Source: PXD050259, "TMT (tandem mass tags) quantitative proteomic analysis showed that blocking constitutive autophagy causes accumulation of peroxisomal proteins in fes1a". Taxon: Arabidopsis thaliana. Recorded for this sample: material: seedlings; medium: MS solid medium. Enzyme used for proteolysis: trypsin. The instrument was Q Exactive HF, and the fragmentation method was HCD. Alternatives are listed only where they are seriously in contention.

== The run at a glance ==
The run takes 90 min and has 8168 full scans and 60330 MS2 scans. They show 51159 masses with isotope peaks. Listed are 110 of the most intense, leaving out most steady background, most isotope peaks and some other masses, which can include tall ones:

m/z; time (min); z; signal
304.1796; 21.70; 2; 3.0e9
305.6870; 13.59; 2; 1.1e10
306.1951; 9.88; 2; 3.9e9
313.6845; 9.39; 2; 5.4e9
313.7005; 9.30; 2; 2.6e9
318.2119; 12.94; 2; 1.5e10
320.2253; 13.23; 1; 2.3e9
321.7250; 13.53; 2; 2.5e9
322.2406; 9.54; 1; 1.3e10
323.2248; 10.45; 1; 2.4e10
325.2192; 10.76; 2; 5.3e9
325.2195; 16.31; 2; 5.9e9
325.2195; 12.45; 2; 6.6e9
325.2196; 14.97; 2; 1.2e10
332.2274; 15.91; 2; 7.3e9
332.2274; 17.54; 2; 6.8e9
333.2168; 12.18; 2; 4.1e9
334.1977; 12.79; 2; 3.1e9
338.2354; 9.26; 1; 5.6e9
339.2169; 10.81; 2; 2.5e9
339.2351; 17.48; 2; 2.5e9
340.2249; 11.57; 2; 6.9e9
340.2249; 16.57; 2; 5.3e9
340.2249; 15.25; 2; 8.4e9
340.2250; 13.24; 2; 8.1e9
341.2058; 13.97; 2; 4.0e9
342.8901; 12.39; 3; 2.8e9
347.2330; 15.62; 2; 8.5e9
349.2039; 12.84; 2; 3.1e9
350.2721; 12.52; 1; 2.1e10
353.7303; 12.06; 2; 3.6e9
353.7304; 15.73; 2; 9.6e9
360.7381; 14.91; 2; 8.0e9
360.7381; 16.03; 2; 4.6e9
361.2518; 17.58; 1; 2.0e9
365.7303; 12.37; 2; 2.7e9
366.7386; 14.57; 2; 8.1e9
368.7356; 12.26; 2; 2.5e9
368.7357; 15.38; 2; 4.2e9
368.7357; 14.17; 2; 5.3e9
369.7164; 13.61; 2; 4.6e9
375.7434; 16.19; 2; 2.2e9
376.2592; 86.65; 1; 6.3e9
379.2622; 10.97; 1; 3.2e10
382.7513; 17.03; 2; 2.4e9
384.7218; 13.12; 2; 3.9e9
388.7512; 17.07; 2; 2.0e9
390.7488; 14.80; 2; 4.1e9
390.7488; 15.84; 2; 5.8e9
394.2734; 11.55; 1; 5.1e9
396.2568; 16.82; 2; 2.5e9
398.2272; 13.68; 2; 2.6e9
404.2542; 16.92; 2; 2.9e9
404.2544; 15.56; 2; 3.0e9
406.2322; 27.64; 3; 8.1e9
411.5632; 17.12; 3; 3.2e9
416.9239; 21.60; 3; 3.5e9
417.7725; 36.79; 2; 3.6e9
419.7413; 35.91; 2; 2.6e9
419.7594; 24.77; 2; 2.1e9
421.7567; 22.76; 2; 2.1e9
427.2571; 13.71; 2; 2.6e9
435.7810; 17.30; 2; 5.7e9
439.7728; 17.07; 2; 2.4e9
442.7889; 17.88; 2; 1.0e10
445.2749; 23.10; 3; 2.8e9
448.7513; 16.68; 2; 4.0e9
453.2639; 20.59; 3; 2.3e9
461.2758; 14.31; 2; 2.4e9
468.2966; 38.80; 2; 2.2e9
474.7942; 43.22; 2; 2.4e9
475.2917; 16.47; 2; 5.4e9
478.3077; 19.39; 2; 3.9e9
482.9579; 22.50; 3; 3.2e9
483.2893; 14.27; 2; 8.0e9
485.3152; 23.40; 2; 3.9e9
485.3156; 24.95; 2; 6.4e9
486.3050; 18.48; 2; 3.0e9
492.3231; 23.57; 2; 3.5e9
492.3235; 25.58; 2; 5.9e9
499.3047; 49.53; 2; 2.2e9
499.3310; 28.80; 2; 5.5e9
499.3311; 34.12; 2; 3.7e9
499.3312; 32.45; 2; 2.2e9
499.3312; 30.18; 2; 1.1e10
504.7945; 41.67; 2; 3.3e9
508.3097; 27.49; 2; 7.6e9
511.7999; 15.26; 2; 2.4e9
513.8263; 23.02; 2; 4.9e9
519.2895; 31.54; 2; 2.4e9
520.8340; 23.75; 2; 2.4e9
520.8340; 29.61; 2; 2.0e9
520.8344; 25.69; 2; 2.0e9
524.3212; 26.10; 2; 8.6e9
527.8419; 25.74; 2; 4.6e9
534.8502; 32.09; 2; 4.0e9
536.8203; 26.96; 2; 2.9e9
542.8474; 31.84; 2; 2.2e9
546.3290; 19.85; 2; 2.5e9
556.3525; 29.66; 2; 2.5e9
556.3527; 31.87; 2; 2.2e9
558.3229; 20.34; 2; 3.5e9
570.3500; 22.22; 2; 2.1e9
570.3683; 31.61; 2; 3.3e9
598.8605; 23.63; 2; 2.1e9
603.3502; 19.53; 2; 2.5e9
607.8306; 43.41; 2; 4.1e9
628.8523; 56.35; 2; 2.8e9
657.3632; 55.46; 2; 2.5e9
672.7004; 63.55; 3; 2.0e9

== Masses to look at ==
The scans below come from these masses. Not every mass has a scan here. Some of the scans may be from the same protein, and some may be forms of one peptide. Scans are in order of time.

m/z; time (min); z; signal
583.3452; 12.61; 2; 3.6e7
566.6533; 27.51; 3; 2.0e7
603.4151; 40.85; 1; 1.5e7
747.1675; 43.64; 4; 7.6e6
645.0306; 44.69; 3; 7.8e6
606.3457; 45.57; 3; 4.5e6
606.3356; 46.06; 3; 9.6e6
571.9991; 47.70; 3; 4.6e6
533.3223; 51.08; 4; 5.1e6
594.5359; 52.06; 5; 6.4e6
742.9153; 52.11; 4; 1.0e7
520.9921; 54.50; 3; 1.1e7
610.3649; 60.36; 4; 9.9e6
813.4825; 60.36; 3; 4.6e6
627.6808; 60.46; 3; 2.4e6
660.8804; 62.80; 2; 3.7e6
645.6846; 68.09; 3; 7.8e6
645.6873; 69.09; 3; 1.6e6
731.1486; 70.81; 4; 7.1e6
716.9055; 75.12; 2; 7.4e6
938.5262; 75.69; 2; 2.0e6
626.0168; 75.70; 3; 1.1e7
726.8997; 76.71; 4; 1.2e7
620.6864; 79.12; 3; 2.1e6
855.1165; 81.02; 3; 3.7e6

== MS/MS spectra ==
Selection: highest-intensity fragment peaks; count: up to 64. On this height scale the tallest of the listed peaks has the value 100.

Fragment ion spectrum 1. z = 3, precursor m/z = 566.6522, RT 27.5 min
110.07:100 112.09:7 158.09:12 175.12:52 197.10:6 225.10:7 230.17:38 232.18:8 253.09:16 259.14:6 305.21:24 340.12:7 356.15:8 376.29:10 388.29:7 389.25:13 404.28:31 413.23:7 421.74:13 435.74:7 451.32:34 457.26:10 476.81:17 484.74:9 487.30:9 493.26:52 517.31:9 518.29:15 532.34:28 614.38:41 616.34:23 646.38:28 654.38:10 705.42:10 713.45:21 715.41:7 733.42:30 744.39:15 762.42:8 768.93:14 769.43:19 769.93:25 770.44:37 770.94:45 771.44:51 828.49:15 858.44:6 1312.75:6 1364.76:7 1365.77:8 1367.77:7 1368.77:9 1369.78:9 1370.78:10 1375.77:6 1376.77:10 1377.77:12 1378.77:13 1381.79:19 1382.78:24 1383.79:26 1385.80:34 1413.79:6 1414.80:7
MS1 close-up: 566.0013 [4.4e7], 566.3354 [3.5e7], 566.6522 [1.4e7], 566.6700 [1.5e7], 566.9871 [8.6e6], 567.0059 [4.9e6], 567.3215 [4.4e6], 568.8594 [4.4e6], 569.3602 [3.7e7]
Labelled peaks: y1 at 451.32; y2 at 614.38; y3 at 713.45; b1 at 404.28; b2 at 532.34; b3 at 646.38; b4 at 733.42; b5²⁺ at 435.74; b6²⁺ at 493.26; b4-H2O at 715.41; b6-NH3²⁺ at 484.74; a1 at 376.29; a4 at 705.42; int. SHD at 340.12; imm(H) at 110.07; intact tag at 305.21
First choice: (+304.21)-VQNSHDVYK(+304.21)
Confidence: 99%
From: Serine/threonine-protein kinase VIK (VIK, Q9XI87)
Looks chimeric with: (+304.21)-TK(+304.21)NPEEITR, 3+, precursor 566.00. Ions: y1 at 175.12; y3 at 389.25; y4 at 518.29; y6 at 744.39; y7 at 858.44

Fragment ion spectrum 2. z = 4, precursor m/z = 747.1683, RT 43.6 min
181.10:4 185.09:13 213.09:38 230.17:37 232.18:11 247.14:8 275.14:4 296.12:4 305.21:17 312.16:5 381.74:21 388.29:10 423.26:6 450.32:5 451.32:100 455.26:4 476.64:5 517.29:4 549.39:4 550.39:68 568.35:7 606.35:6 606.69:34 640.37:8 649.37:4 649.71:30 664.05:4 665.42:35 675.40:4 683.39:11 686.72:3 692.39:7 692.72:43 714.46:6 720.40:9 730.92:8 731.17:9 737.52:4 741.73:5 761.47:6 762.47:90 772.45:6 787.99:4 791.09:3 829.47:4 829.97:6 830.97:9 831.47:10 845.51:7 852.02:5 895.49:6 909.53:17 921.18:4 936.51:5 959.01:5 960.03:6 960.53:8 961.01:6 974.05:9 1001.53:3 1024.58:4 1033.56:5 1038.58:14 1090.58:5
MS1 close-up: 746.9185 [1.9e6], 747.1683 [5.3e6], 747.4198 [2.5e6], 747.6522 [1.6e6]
Labelled peaks: y1 at 451.32; y2 at 550.39; y3 at 665.42; y4 at 762.47; y4²⁺ at 381.74; y5²⁺ at 455.26; b1 at 737.52; b4²⁺ at 714.46; b4³⁺ at 476.64; b5²⁺ at 787.99; b6²⁺ at 852.02; b6³⁺ at 568.35; b7²⁺ at 909.53; b7³⁺ at 606.69; b8²⁺ at 974.05; b8³⁺ at 649.71; b9²⁺ at 1038.58; b9³⁺ at 692.72; b10³⁺ at 741.73; y5-CH4SO at 845.51; y5-CH4SO²⁺ at 423.26; prec-CH4SO⁴⁺ at 730.92; int. PD-CO at 185.09; int. PD at 213.09; int. PDV at 312.16; intact tag at 305.21; prec-CH4SO⁴⁺ isotope at 731.17
First choice: (+304.21)-K(+304.21)K(+304.21)EEFQDEEM(+15.99)PDVK(+304.21) picked at isotope +1
Confidence: 99%
From: Probable ATP synthase 24 kDa subunit, mitochondrial (At2g21870, Q9SJ12)

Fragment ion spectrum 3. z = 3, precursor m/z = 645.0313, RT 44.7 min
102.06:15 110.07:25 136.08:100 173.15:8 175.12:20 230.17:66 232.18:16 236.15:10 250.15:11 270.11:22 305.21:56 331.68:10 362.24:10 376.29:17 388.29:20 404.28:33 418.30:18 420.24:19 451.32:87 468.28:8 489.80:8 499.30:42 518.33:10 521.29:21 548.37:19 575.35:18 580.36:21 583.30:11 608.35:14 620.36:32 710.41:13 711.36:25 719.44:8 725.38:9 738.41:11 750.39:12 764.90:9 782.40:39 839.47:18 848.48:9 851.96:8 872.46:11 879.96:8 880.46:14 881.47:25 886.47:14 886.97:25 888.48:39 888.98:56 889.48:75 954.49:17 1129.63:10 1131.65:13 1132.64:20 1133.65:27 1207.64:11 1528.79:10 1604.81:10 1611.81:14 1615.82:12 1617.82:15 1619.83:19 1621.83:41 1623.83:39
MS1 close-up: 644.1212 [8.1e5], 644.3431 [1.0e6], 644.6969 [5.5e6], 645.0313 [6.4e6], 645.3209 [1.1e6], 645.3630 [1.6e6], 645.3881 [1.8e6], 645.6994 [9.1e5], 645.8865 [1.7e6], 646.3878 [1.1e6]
Labelled peaks: y1 at 451.32; y2 at 580.36; y5²⁺ at 489.80; y10 at 1528.79; y10²⁺ at 764.90; b1 at 404.28; b2 at 518.33; b3 at 575.35; b4 at 738.41; b6 at 954.49; y3-NH3 at 719.44; y4-NH3 at 848.48; a1 at 376.29; a4 at 710.41; imm(E) at 102.06; imm(Y) at 136.08; intact tag at 305.21
First choice: (+304.21)-VNGYSEIEREK(+304.21) picked at isotope +1
Confidence: 99%
From: ATP synthase subunit b, chloroplastic (atpF, P56759)

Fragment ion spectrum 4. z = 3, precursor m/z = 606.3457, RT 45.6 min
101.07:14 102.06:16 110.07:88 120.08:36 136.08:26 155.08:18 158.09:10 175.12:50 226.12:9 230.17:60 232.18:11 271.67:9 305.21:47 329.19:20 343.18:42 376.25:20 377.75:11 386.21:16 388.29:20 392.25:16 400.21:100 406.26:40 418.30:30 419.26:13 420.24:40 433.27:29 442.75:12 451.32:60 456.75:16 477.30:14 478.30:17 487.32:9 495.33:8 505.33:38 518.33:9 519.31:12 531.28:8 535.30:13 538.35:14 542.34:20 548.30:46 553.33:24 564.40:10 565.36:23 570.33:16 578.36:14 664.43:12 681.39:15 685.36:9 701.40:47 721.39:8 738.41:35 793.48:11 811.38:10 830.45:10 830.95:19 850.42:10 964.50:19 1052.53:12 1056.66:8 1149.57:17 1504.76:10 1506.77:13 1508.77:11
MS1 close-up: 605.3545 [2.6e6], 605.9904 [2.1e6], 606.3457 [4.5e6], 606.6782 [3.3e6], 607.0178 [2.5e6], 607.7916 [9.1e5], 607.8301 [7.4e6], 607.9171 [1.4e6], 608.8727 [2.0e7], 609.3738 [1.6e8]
Labelled peaks: y1 at 175.12; y3²⁺ at 377.75; y6²⁺ at 535.30; b1 at 419.26; b2 at 518.33; y1-NH3 at 158.09; imm(E) at 102.06; imm(F) at 120.08; intact tag at 305.21
First choice: (+304.21)-NVETEADK(+304.21)FR
Confidence: 60%
Could also be: other, probability 40%
From: ATP synthase subunit b, chloroplastic (atpF, P56759), if the peptide is right

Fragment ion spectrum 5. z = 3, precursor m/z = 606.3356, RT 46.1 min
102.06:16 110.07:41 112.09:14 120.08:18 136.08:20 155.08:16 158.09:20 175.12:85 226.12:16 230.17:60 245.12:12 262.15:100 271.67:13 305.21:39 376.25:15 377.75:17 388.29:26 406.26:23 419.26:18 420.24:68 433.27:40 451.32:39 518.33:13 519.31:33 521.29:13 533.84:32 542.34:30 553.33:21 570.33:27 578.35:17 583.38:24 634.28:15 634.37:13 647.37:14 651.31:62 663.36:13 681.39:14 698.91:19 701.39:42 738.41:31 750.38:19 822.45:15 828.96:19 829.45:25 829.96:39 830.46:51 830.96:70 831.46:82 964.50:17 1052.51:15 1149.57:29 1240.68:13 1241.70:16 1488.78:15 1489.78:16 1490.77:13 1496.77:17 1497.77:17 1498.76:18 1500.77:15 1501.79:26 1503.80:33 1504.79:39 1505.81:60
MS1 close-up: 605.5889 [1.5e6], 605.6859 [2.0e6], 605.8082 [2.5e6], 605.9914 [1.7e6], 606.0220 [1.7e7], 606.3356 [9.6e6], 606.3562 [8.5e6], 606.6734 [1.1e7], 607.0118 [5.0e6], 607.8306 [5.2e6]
Labelled peaks: y1 at 175.12; y3²⁺ at 377.75; b1 at 419.26; b2 at 518.33; b3 at 647.37; y1-NH3 at 158.09; imm(E) at 102.06; imm(R-NH3) at 112.09; imm(F) at 120.08; intact tag at 305.21
First choice: (+304.21)-NVETEADK(+304.21)FR
Confidence: 90%
From: ATP synthase subunit b, chloroplastic (atpF, P56759)

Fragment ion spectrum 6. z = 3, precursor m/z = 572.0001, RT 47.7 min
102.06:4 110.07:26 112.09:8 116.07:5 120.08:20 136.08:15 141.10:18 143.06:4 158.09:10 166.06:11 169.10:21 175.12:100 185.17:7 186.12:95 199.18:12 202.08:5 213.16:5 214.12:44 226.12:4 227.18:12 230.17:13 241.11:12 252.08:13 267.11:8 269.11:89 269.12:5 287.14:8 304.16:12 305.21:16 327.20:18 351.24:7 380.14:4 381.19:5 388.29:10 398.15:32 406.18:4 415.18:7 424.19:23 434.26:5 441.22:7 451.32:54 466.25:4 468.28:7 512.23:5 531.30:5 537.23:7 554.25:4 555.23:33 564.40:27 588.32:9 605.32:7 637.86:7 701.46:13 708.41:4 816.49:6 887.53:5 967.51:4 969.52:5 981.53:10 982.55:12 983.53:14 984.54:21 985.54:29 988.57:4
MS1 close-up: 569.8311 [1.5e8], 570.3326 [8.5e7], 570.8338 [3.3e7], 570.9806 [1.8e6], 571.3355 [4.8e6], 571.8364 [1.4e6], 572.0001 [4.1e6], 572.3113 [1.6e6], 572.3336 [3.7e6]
Labelled peaks: y1 at 451.32; y2 at 564.40; y3 at 701.46; y3²⁺ at 351.24; y4 at 816.49; y5 at 887.53; y7²⁺ at 531.30; y8²⁺ at 588.32; y9²⁺ at 637.86; b2 at 214.12; b3 at 327.20; a2 at 186.12; imm(H) at 110.07; intact tag at 305.21
First choice: NVLLVNSSADHLK(+304.21)
Confidence: 99%
From: Serine/threonine-protein kinase VIK (VIK, Q9XI87)

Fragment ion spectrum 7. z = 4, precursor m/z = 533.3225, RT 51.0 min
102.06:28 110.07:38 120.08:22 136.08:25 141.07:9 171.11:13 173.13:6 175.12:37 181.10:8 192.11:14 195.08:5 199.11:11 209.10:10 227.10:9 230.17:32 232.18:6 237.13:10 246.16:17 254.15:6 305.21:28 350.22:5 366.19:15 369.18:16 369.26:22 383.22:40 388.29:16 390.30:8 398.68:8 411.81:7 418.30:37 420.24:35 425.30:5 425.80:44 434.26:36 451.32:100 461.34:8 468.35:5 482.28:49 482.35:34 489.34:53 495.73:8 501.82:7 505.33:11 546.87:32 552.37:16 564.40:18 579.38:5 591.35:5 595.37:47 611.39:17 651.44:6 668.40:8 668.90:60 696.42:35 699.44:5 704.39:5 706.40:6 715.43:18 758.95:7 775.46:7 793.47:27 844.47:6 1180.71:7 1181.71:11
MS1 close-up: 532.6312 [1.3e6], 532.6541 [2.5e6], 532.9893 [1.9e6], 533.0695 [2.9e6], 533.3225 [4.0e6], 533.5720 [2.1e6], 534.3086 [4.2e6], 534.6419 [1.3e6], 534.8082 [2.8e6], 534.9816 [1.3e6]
Labelled peaks: y1 at 175.12; y2 at 246.16; y3 at 383.22; y3²⁺ at 192.11; y4 at 482.28; y5 at 595.37; y6 at 696.42; y7 at 793.47; b1²⁺ at 369.26; b2²⁺ at 425.80; b3²⁺ at 482.35; b4²⁺ at 546.87; b5²⁺ at 611.39; b6²⁺ at 668.90; y3-NH3 at 366.19; y7-H2O at 775.46; b8-H2O²⁺ at 758.95; int. PT-CO at 171.11; int. PT-H2O at 181.10; int. PT at 199.11; int. HA at 209.10; int. VH at 237.13; int. LVH at 350.22; imm(E) at 102.06; imm(H) at 110.07; intact tag at 305.21
First choice: (+304.21)-K(+304.21)LLEEDPTLVHAR picked at isotope +1
Confidence: 99%
From: Serine/threonine-protein kinase VIK (VIK, Q9XI87)

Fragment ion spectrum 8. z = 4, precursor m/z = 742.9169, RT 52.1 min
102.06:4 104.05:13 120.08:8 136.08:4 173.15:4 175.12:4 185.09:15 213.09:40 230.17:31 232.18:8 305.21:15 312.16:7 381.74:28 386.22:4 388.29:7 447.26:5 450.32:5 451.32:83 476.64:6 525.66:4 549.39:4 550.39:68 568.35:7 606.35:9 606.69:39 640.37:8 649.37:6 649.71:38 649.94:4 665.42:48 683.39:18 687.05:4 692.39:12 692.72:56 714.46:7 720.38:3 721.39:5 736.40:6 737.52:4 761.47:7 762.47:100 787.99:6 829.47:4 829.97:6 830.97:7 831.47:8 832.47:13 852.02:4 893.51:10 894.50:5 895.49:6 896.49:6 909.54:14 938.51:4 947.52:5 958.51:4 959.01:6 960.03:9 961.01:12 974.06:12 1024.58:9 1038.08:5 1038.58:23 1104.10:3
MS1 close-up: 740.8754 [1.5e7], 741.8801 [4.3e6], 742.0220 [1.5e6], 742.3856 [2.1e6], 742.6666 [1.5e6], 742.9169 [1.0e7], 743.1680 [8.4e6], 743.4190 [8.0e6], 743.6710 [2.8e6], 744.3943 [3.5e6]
Labelled peaks: y1 at 451.32; y2 at 550.39; y3 at 665.42; y4 at 762.47; y4²⁺ at 381.74; y5 at 893.51; y5²⁺ at 447.26; b1 at 737.52; b4²⁺ at 714.46; b4³⁺ at 476.64; b5²⁺ at 787.99; b5³⁺ at 525.66; b6²⁺ at 852.02; b6³⁺ at 568.35; b7²⁺ at 909.54; b7³⁺ at 606.69; b8²⁺ at 974.06; b8³⁺ at 649.71; b9²⁺ at 1038.58; b9³⁺ at 692.72; b10²⁺ at 1104.10; b10³⁺ at 736.40; int. PD-CO at 185.09; int. PD at 213.09; int. PDV at 312.16; imm(E) at 102.06; imm(M) at 104.05; imm(F) at 120.08; intact tag at 305.21
First choice: (+304.21)-K(+304.21)K(+304.21)EEFQDEEMPDVK(+304.21)
Confidence: 99%
From: Probable ATP synthase 24 kDa subunit, mitochondrial (At2g21870, Q9SJ12)

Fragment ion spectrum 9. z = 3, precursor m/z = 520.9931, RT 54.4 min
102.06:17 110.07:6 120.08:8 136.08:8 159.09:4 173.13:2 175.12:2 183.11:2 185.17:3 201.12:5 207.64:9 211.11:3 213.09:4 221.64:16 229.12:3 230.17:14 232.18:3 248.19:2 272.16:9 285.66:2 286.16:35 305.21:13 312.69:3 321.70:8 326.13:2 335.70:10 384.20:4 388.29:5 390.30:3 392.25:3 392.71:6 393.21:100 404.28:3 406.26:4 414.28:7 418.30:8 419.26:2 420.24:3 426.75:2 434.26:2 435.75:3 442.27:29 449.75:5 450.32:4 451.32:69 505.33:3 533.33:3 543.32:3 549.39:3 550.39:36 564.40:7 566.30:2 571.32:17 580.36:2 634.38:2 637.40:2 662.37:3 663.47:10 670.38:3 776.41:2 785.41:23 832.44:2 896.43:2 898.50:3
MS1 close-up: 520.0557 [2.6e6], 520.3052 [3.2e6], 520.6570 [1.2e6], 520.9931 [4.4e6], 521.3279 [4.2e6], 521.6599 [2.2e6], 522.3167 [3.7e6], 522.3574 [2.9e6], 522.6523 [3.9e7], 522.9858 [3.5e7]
Labelled peaks: y1 at 451.32; y2 at 550.39; y3 at 663.47; b1 at 442.27; b1²⁺ at 221.64; b2 at 571.32; b2²⁺ at 286.16; b3 at 670.38; b3²⁺ at 335.70; b4 at 785.41; b4²⁺ at 393.21; b5 at 898.50; b5²⁺ at 449.75; b4-H2O²⁺ at 384.20; a1 at 414.28; a2 at 543.32; int. EV-CO at 201.12; int. EV-H2O at 211.11; int. EV at 229.12; imm(E) at 102.06; imm(H) at 110.07; intact tag at 305.21
First choice: (+304.21)-HEVDLLVK(+304.21)
Confidence: 99%
From: Serine/threonine-protein kinase VIK (VIK, Q9XI87)

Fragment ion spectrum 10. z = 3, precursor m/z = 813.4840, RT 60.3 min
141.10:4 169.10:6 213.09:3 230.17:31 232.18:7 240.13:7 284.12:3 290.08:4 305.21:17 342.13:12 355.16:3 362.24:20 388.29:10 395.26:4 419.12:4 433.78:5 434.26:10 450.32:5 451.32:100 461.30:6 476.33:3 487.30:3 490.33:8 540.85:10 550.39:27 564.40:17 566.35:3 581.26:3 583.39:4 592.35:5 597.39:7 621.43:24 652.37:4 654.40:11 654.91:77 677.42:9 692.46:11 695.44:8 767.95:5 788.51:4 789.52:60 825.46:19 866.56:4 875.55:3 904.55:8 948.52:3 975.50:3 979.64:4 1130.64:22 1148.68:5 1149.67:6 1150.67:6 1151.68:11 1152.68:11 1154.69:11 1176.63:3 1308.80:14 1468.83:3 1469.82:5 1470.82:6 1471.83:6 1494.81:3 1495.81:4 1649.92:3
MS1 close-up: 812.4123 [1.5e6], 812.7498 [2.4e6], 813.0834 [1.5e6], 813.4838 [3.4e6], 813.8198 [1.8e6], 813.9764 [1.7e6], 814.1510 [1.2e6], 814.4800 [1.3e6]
Labelled peaks: y1 at 451.32; y2 at 550.39; y3 at 621.43; y4 at 692.46; y5 at 789.52; y5²⁺ at 395.26; y6 at 904.55; y8 at 1130.64; b1 at 434.26; b2 at 866.56; b2²⁺ at 433.78; b3 at 979.64; b3²⁺ at 490.33; b4²⁺ at 540.85; b5²⁺ at 597.39; b6 at 1308.80; b6²⁺ at 654.91; b8²⁺ at 767.95; b9 at 1649.92; b9²⁺ at 825.46; int. PA-CO at 141.10; int. PA at 169.10; int. DP at 213.09; int. PAA at 240.13; int. DPA at 284.12; int. DPE at 342.13; int. DPAA at 355.16; int. PEDPAA at 581.26; intact tag at 305.21
First choice: (+304.21)-EK(+304.21)ITLDPEDPAAVK(+304.21)
Confidence: 99%
From: Probable ATP synthase 24 kDa subunit, mitochondrial (At2g21870, Q9SJ12)

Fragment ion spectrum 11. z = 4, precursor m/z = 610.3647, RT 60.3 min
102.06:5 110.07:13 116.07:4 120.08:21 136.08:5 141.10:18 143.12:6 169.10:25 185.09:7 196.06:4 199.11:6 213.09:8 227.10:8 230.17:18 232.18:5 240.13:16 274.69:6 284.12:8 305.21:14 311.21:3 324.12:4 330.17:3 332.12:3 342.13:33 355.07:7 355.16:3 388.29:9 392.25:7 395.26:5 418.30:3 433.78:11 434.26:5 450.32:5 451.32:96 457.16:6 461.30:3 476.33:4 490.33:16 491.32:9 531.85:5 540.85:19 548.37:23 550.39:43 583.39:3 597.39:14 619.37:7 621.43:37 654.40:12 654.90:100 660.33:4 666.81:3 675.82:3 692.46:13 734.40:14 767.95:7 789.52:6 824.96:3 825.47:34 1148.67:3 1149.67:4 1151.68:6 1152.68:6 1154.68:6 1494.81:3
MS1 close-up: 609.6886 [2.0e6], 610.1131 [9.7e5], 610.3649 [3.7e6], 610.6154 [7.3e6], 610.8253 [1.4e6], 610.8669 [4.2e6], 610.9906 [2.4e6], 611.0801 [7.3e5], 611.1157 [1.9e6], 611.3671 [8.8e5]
Same neutral mass as scan 10, in a different charge state and at about the same time. The peaks in common include that scan's b8²⁺, b9²⁺, y1, y2, y3, y4, y5 and y5²⁺.
Labelled peaks: y1 at 451.32; y2 at 550.39; y3 at 621.43; y4 at 692.46; y5 at 789.52; y5²⁺ at 395.26; b1 at 434.26; b2²⁺ at 433.78; b3²⁺ at 490.33; b4²⁺ at 540.85; b5²⁺ at 597.39; b6²⁺ at 654.90; b8²⁺ at 767.95; b9²⁺ at 825.47; b4-H2O²⁺ at 531.85; int. PA-CO at 141.10; int. PA at 169.10; int. DP-CO at 185.09; int. PE-CO at 199.11; int. DP at 213.09; int. PE at 227.10; int. PAA at 240.13; int. DPA at 284.12; int. DPE-H2O at 324.12; int. TLD at 330.17; int. DPE at 342.13; int. DPAA at 355.16; int. DPED at 457.16; imm(E) at 102.06; intact tag at 305.21
First choice: (+304.21)-EK(+304.21)ITLDPEDPAAVK(+304.21)
Confidence: 99%
From: Probable ATP synthase 24 kDa subunit, mitochondrial (At2g21870, Q9SJ12)

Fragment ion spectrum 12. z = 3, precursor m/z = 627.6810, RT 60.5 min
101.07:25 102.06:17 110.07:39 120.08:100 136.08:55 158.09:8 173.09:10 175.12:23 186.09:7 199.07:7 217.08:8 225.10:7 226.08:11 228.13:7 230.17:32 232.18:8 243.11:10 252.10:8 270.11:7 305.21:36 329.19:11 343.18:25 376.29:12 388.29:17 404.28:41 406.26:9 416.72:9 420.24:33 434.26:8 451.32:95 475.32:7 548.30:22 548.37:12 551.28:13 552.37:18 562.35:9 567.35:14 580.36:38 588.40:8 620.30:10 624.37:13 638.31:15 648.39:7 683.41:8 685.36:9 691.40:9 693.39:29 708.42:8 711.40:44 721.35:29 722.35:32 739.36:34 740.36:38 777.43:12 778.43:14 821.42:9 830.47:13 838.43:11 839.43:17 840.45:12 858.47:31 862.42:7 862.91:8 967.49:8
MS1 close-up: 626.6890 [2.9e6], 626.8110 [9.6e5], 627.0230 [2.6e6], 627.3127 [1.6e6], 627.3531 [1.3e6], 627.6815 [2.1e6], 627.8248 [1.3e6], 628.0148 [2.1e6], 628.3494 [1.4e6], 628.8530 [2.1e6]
Labelled peaks: y1 at 451.32; y2 at 580.36; y3 at 708.42; b1 at 404.28; b2 at 567.35; b3 at 624.37; b4 at 711.40; b5 at 858.47; y2-H2O at 562.35; y3-NH3 at 691.40; b4-H2O at 693.39; b5-H2O at 840.45; a1 at 376.29; a4 at 683.41; a5 at 830.47; int. DT-H2O at 199.07; int. DT at 217.08; imm(Q) at 101.07; imm(E) at 102.06; imm(F) at 120.08; imm(Y) at 136.08; intact tag at 305.21
First choice: (+304.21)-VYGSFVDTQEK(+304.21)
Confidence: 99%
From: Leucine carboxyl methyltransferase 1 homolog (LCMT1, Q8VY08)

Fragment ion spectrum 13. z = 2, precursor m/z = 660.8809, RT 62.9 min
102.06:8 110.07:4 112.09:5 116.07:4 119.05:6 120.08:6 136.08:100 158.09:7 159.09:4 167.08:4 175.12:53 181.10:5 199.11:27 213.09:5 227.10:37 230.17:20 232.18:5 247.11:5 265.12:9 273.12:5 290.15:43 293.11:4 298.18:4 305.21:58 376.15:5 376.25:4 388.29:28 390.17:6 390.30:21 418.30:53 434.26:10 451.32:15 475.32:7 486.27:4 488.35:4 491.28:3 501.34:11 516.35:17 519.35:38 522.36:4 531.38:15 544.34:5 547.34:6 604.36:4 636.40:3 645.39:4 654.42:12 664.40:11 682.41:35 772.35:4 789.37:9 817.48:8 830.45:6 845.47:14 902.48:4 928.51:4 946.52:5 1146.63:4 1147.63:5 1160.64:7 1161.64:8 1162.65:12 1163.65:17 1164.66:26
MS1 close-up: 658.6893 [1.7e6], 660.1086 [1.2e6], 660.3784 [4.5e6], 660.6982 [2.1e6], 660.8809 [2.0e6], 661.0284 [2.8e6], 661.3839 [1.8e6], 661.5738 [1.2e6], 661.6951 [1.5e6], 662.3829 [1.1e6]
Labelled peaks: y1 at 175.12; y2 at 290.15; y7 at 789.37; b1 at 418.30; b2 at 531.38; y1-NH3 at 158.09; y2-NH3 at 273.12; y7-NH3 at 772.35; a1 at 390.30; int. LPS at 298.18; imm(R-NH3) at 112.09; intact tag at 305.21
First choice: (+304.21)-ILPSLSDDR picked at isotope +1
Confidence: 98%
From: Serine/threonine-protein kinase VIK (VIK, Q9XI87)

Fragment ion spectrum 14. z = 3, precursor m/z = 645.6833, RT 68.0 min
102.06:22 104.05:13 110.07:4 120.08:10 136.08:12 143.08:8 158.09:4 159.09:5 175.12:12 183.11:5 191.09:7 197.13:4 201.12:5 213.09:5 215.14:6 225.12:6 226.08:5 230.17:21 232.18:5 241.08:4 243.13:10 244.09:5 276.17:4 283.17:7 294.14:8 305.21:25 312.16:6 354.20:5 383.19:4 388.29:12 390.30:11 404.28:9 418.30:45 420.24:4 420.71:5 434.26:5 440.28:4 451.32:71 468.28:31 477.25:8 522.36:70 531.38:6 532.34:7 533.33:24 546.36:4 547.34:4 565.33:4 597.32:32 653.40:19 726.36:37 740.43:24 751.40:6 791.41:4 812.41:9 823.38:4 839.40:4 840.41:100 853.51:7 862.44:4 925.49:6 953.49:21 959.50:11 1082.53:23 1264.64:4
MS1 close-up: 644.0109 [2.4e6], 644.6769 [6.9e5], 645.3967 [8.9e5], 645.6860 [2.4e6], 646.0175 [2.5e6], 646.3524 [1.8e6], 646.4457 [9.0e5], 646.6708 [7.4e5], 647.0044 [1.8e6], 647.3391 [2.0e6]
Labelled peaks: y1 at 451.32; y2 at 522.36; y3 at 653.40; y4 at 740.43; y5 at 853.51; b1 at 468.28; b2 at 597.32; b3 at 726.36; b4 at 840.41; b5 at 953.49; b6 at 1082.53; b4-NH3 at 823.38; b8-H2O at 1264.64; a1 at 440.28; a4 at 812.41; a5 at 925.49; int. LS-H2O at 183.11; int. LS at 201.12; int. LE-CO at 215.14; int. LE-H2O at 225.12; int. EN-H2O at 226.08; int. LE at 243.13; int. EN at 244.09; imm(E) at 102.06; imm(M) at 104.05; imm(Y) at 136.08; intact tag at 305.21
First choice: (+304.21)-YEENLELSMAK(+304.21)
Confidence: 99%
From: Probable ATP synthase 24 kDa subunit, mitochondrial (At2g21870, Q9SJ12)

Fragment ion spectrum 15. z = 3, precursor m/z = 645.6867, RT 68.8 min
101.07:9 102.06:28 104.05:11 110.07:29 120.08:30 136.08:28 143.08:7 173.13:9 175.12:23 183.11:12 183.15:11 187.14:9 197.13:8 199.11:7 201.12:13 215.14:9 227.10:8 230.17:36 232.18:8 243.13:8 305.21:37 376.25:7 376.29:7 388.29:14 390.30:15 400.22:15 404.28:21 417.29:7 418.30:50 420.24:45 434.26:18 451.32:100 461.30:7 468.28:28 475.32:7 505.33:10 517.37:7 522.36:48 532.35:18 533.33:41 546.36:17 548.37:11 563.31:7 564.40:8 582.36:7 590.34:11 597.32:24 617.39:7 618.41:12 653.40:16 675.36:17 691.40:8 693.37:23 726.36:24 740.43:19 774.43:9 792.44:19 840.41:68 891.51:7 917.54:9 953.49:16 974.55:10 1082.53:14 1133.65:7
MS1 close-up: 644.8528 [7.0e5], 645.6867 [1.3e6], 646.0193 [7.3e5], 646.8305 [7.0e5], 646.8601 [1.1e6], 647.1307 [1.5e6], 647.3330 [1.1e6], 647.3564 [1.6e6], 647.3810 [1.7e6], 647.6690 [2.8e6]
The same precursor as scan 14. Recurring here: scan 14's b3, b4, b5, b6, y1, y2, y3 and y4.
Labelled peaks: y1 at 451.32; y2 at 522.36; y3 at 653.40; y4 at 740.43; b1 at 468.28; b2 at 597.32; b3 at 726.36; b4 at 840.41; b5 at 953.49; b6 at 1082.53; y2-NH3 at 505.33; imm(E) at 102.06; imm(M) at 104.05; imm(Y) at 136.08; intact tag at 305.21
First choice: (+304.21)-YEENLELSMAK(+304.21)
Confidence: 99%
From: Probable ATP synthase 24 kDa subunit, mitochondrial (At2g21870, Q9SJ12)

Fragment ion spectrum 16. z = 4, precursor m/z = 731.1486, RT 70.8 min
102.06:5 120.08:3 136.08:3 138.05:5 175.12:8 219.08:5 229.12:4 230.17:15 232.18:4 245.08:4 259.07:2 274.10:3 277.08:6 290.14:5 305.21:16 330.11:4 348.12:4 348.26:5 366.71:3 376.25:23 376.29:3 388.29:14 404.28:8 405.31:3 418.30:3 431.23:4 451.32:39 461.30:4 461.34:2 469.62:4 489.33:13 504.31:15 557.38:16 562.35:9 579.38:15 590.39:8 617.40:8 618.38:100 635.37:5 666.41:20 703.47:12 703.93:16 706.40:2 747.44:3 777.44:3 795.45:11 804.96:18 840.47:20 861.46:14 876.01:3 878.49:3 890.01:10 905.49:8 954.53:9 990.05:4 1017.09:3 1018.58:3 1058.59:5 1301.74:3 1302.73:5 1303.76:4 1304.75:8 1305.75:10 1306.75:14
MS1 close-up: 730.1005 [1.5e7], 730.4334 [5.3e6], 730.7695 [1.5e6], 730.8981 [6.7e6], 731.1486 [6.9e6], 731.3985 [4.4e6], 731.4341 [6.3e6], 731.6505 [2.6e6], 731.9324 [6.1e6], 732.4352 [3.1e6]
Labelled peaks: y1 at 451.32; y2 at 579.38; y3 at 666.41; y4 at 795.45; b1 at 376.25; b2 at 504.31; b3 at 617.40; b5 at 861.46; b7²⁺ at 703.93; b8²⁺ at 747.44; b9²⁺ at 804.96; b10²⁺ at 840.47; b11²⁺ at 890.01; b12²⁺ at 954.53; b13²⁺ at 990.05; y2-NH3 at 562.35; y4-H2O at 777.44; y5-CH4SO at 878.49; a1 at 348.26; int. SDA at 274.10; int. EAM(+15.99)-H2O at 330.11; int. EAM(+15.99) at 348.12; int. K(+304.21)SD at 635.37; int. K(+304.21)SDA at 706.40; imm(E) at 102.06; intact tag at 305.21
First choice: (+304.21)-AQLDELK(+304.21)SDAVEAM(+15.99)ESQK(+304.21) picked at isotope +1
Confidence: 99%
From: Probable ATP synthase 24 kDa subunit, mitochondrial (At2g21870, Q9SJ12)

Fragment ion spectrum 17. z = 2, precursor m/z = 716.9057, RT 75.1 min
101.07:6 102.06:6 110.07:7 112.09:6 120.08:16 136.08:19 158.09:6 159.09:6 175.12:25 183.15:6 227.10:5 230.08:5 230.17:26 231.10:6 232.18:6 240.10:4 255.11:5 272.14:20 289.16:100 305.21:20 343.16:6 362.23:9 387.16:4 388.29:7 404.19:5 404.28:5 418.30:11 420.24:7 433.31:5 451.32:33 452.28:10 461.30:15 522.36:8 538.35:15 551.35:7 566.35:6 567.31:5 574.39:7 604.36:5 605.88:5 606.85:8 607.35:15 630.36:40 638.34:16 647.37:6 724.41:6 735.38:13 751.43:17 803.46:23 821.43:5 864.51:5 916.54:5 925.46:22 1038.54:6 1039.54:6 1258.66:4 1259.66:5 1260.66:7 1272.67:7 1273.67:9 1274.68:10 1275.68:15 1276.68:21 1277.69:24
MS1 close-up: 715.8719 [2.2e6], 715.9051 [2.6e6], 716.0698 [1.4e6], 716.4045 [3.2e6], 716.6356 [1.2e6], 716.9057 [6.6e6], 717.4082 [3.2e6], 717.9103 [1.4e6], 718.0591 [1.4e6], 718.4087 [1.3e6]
Labelled peaks: y1 at 175.12; y2 at 289.16; y3 at 404.19; y5 at 630.36; b1 at 362.23; b2 at 461.30; b3 at 574.39; b5 at 803.46; b6 at 916.54; y1-NH3 at 158.09; y2-NH3 at 272.14; y3-NH3 at 387.16; a2 at 433.31; int. LND at 343.16; imm(R-NH3) at 112.09; intact tag at 305.21
First choice: (+304.21)-GVLNDLLDNR
Confidence: 99%
From: ATP synthase subunit b, chloroplastic (atpF, P56759)

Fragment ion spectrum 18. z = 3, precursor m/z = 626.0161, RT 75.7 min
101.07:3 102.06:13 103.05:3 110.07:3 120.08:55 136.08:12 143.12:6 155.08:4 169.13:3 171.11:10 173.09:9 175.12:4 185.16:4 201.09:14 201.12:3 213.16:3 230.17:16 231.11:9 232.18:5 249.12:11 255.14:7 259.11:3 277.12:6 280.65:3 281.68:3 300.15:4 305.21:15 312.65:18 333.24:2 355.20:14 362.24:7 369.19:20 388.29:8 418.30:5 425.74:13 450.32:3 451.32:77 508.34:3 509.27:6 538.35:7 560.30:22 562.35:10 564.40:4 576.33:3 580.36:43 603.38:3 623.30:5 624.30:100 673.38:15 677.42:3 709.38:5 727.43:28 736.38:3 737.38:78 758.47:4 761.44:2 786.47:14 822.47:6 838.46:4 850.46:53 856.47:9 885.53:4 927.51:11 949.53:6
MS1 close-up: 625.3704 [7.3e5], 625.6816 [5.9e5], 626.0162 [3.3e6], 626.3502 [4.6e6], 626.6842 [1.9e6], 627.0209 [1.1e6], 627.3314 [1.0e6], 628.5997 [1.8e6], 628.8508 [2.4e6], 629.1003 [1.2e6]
Labelled peaks: y1 at 451.32; y2 at 580.36; y3 at 727.43; y4 at 856.47; y5 at 927.51; b1 at 362.24; b2 at 509.27; b3 at 624.30; b4 at 737.38; b5 at 850.46; b6 at 949.53; y2-H2O at 562.35; y2-H2O²⁺ at 281.68; y4-H2O at 838.46; b3-CH4SO at 560.30; b4-CH4SO at 673.38; b5-CH4SO at 786.47; b6-CH4SO at 885.53; a4 at 709.38; a5 at 822.47; int. VA-CO at 143.12; int. VA at 171.11; int. AE-CO at 173.09; int. LV-CO at 185.16; int. AE at 201.09; int. LV at 213.16; int. EF-CO at 249.12; int. EF-H2O at 259.11; int. EF at 277.12; int. VAE at 300.15; imm(E) at 102.06; imm(F) at 120.08; intact tag at 305.21
First choice: (+304.21)-GM(+15.99)DLLVAEFEK(+304.21)
Confidence: 99%
From: Probable ATP synthase 24 kDa subunit, mitochondrial (At2g21870, Q9SJ12)

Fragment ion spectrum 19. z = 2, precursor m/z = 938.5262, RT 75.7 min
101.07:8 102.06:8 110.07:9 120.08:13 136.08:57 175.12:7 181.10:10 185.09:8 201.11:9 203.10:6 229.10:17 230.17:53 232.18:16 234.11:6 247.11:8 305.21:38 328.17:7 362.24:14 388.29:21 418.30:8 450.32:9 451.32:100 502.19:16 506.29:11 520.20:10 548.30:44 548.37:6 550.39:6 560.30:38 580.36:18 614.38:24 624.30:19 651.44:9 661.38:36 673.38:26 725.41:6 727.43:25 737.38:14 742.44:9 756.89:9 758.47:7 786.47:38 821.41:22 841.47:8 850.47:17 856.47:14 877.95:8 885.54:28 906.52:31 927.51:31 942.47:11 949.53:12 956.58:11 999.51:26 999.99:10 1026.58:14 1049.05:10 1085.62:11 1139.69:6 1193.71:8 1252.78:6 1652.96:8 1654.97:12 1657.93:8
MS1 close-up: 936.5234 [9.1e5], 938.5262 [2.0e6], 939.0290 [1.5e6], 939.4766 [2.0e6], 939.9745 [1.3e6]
The same neutral mass as scan 18, in a different charge state and at about the same time. The peaks in common include that scan's b4, b5, b6, y1, y2, y3, y4 and y5.
Labelled peaks: y1 at 451.32; y2 at 580.36; y3 at 727.43; y4 at 856.47; y5 at 927.51; y6 at 1026.58; b1 at 362.24; b3 at 624.30; b4 at 737.38; b5 at 850.47; b6 at 949.53; b3-CH4SO at 560.30; b4-CH4SO at 673.38; b5-CH4SO at 786.47; b6-CH4SO at 885.54; b7-CH4SO at 956.58; b8-CH4SO at 1085.62; prec-CH4SO²⁺ at 906.52; imm(E) at 102.06; imm(F) at 120.08; intact tag at 305.21
First choice: (+304.21)-GM(+15.99)DLLVAEFEK(+304.21)
Confidence: 99%
From: Probable ATP synthase 24 kDa subunit, mitochondrial (At2g21870, Q9SJ12)

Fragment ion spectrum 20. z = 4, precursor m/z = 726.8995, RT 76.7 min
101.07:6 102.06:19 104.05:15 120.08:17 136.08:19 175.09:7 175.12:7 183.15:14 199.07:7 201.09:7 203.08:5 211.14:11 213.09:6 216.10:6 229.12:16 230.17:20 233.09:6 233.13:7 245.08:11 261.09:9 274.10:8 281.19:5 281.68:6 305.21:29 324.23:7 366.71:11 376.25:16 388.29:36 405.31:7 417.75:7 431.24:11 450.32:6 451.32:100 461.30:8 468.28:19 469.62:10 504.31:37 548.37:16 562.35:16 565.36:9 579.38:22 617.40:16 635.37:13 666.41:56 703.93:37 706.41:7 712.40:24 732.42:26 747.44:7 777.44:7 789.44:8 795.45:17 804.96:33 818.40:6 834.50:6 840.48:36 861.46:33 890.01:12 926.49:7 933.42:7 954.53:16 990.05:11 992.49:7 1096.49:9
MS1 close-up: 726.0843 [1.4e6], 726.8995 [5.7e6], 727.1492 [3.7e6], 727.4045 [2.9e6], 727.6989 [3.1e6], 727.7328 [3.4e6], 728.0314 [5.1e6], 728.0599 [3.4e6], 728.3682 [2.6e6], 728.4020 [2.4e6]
Labelled peaks: y1 at 451.32; y2 at 579.38; y3 at 666.41; y4 at 795.45; y5 at 926.49; b1 at 376.25; b2 at 504.31; b3 at 617.40; b4 at 732.42; b5 at 861.46; b7²⁺ at 703.93; b8²⁺ at 747.44; b9²⁺ at 804.96; b10²⁺ at 840.48; b11²⁺ at 890.01; b12²⁺ at 954.53; b13²⁺ at 990.05; y2-NH3 at 562.35; y2-NH3²⁺ at 281.68; y4-H2O at 777.44; int. AM-CO at 175.09; int. EA at 201.09; int. AM at 203.08; int. SQ at 216.10; int. LD at 229.12; int. ME-CO at 233.09; int. DE at 245.08; int. ME at 261.09; int. SDA at 274.10; int. K(+304.21)SD at 635.37; int. K(+304.21)SDA at 706.41; imm(Q) at 101.07; imm(E) at 102.06; imm(M) at 104.05; intact tag at 305.21
First choice: (+304.21)-AQLDELK(+304.21)SDAVEAMESQK(+304.21)
Confidence: 99%
From: Probable ATP synthase 24 kDa subunit, mitochondrial (At2g21870, Q9SJ12)
Looks chimeric with: (+304.21)-YPFPYLYDESQEVAR, 3+, precursor 727.70. Ions: y1 at 175.12; b3 at 712.40; y7 at 818.40; y8 at 933.42; y9 at 1096.49

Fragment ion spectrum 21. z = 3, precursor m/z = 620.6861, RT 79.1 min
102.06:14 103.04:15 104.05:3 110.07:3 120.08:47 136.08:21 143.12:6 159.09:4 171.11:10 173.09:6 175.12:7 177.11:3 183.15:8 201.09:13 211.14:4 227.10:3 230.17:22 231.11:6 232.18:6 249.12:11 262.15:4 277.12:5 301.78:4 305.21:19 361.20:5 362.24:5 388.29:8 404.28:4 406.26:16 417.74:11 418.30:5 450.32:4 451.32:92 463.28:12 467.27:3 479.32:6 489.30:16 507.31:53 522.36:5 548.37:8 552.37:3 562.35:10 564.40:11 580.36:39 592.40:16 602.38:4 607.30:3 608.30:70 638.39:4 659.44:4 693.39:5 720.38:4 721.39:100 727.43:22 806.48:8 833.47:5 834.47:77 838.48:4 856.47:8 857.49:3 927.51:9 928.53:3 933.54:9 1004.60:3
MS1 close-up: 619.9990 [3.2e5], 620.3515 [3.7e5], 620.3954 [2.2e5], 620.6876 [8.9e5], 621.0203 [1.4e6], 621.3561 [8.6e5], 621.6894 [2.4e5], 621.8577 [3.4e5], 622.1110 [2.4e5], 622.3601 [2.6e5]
Relative to scan 18, the neutral mass is about 15.99 Da lighter. Recurring here: that scan's b1, y1, y2, y3, y4 and y5. Shifted by that mass: that scan's b3 to 608.30, b4 to 721.39, b5 to 834.47, b6 to 933.54.
Labelled peaks: y1 at 451.32; y2 at 580.36; y3 at 727.43; y4 at 856.47; y5 at 927.51; b1 at 362.24; b3 at 608.30; b4 at 721.39; b5 at 834.47; b6 at 933.54; y2-H2O at 562.35; a4 at 693.39; a5 at 806.48; int. VA-CO at 143.12; int. VA at 171.11; int. AE-CO at 173.09; int. AE at 201.09; int. EF-CO at 249.12; int. EF at 277.12; imm(E) at 102.06; imm(M) at 104.05; imm(F) at 120.08; intact tag at 305.21
First choice: (+304.21)-GMDLLVAEFEK(+304.21)
Confidence: 99%
From: Probable ATP synthase 24 kDa subunit, mitochondrial (At2g21870, Q9SJ12)

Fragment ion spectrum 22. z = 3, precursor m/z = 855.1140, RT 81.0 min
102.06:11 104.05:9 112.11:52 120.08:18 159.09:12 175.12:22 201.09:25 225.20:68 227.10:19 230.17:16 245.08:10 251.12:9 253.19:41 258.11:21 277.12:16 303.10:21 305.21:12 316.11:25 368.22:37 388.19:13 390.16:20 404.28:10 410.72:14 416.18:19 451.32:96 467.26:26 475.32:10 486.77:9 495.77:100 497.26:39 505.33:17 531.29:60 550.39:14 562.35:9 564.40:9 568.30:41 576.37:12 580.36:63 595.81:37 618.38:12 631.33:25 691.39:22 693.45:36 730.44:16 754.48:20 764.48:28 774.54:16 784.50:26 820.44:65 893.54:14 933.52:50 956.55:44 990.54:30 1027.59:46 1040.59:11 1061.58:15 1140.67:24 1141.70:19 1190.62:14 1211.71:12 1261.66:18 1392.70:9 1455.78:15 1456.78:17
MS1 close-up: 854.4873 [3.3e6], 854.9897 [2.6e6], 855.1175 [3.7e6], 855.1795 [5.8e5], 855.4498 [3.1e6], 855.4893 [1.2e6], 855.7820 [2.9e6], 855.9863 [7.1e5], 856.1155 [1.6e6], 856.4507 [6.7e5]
Labelled peaks: y1 at 451.32; y2 at 580.36; y3 at 693.45; y4 at 764.48; y6 at 1040.59; b2 at 475.32; b3 at 576.37; b4 at 691.39; b5 at 820.44; b6 at 933.52; b7 at 990.54; b8 at 1061.58; b9 at 1190.62; b10 at 1261.66; b11 at 1392.70; y2-H2O at 562.35; int. GAE at 258.11; imm(E) at 102.06; imm(M) at 104.05; imm(F) at 120.08; intact tag at 305.21
First choice: (+304.21)-GLTDELGAEAMMFEALEK(+304.21)
Confidence: 99%
From: Probable ATP synthase 24 kDa subunit, mitochondrial (At2g21870, Q9SJ12)

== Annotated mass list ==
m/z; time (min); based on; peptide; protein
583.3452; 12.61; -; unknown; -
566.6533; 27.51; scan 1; (+304.21)-VQNSHDVYK(+304.21); VIK
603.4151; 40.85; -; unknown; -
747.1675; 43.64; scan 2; (+304.21)-K(+304.21)K(+304.21)EEFQDEEM(+15.99)PDVK(+304.21) picked at isotope +1; At2g21870
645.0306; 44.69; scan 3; (+304.21)-VNGYSEIEREK(+304.21) picked at isotope +1; atpF
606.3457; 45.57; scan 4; (+304.21)-NVETEADK(+304.21)FR (uncertain); atpF, if the peptide is right
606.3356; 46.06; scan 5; (+304.21)-NVETEADK(+304.21)FR; atpF
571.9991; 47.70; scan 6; NVLLVNSSADHLK(+304.21); VIK
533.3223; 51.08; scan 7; (+304.21)-K(+304.21)LLEEDPTLVHAR picked at isotope +1; VIK
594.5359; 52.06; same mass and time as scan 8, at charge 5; (+304.21)-K(+304.21)K(+304.21)EEFQDEEMPDVK(+304.21); At2g21870
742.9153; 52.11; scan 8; (+304.21)-K(+304.21)K(+304.21)EEFQDEEMPDVK(+304.21); At2g21870
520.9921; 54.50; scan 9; (+304.21)-HEVDLLVK(+304.21); VIK
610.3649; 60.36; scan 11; (+304.21)-EK(+304.21)ITLDPEDPAAVK(+304.21); At2g21870
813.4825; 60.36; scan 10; (+304.21)-EK(+304.21)ITLDPEDPAAVK(+304.21); At2g21870
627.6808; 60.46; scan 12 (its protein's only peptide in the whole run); (+304.21)-VYGSFVDTQEK(+304.21); LCMT1 (rests on one peptide)
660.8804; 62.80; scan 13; (+304.21)-ILPSLSDDR picked at isotope +1; VIK
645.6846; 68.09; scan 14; (+304.21)-YEENLELSMAK(+304.21); At2g21870
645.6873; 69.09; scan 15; (+304.21)-YEENLELSMAK(+304.21); At2g21870
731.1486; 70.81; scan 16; (+304.21)-AQLDELK(+304.21)SDAVEAM(+15.99)ESQK(+304.21) picked at isotope +1; At2g21870
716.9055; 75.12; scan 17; (+304.21)-GVLNDLLDNR; atpF
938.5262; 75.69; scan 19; (+304.21)-GM(+15.99)DLLVAEFEK(+304.21); At2g21870
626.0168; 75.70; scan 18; (+304.21)-GM(+15.99)DLLVAEFEK(+304.21); At2g21870
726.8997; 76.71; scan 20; (+304.21)-AQLDELK(+304.21)SDAVEAMESQK(+304.21); At2g21870
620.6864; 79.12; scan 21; (+304.21)-GMDLLVAEFEK(+304.21); At2g21870
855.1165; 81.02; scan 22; (+304.21)-GLTDELGAEAMMFEALEK(+304.21); At2g21870

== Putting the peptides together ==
- Scans 1, 6, 7, 9 and 13: 5 peptides of Serine/threonine-protein kinase VIK (VIK, Q9XI87). These scans cover residues 55-67, 191-199, 207-214, 290-302 and 314-322 of its 438 residues.
- Scans 2, 8, 10, 11, 14, 15, 16, 18, 19, 20, 21 and 22: 6 peptides of Probable ATP synthase 24 kDa subunit, mitochondrial (At2g21870, Q9SJ12). These scans cover residues 68-81, 132-149, 165-175 and 190-232 of its 240 residues.
- Scans 3, 5 and 17: 3 peptides of ATP synthase subunit b, chloroplastic (atpF, P56759). These scans cover residues 47-56 and 87-107 of its 184 residues. Scan 4 may belong here too.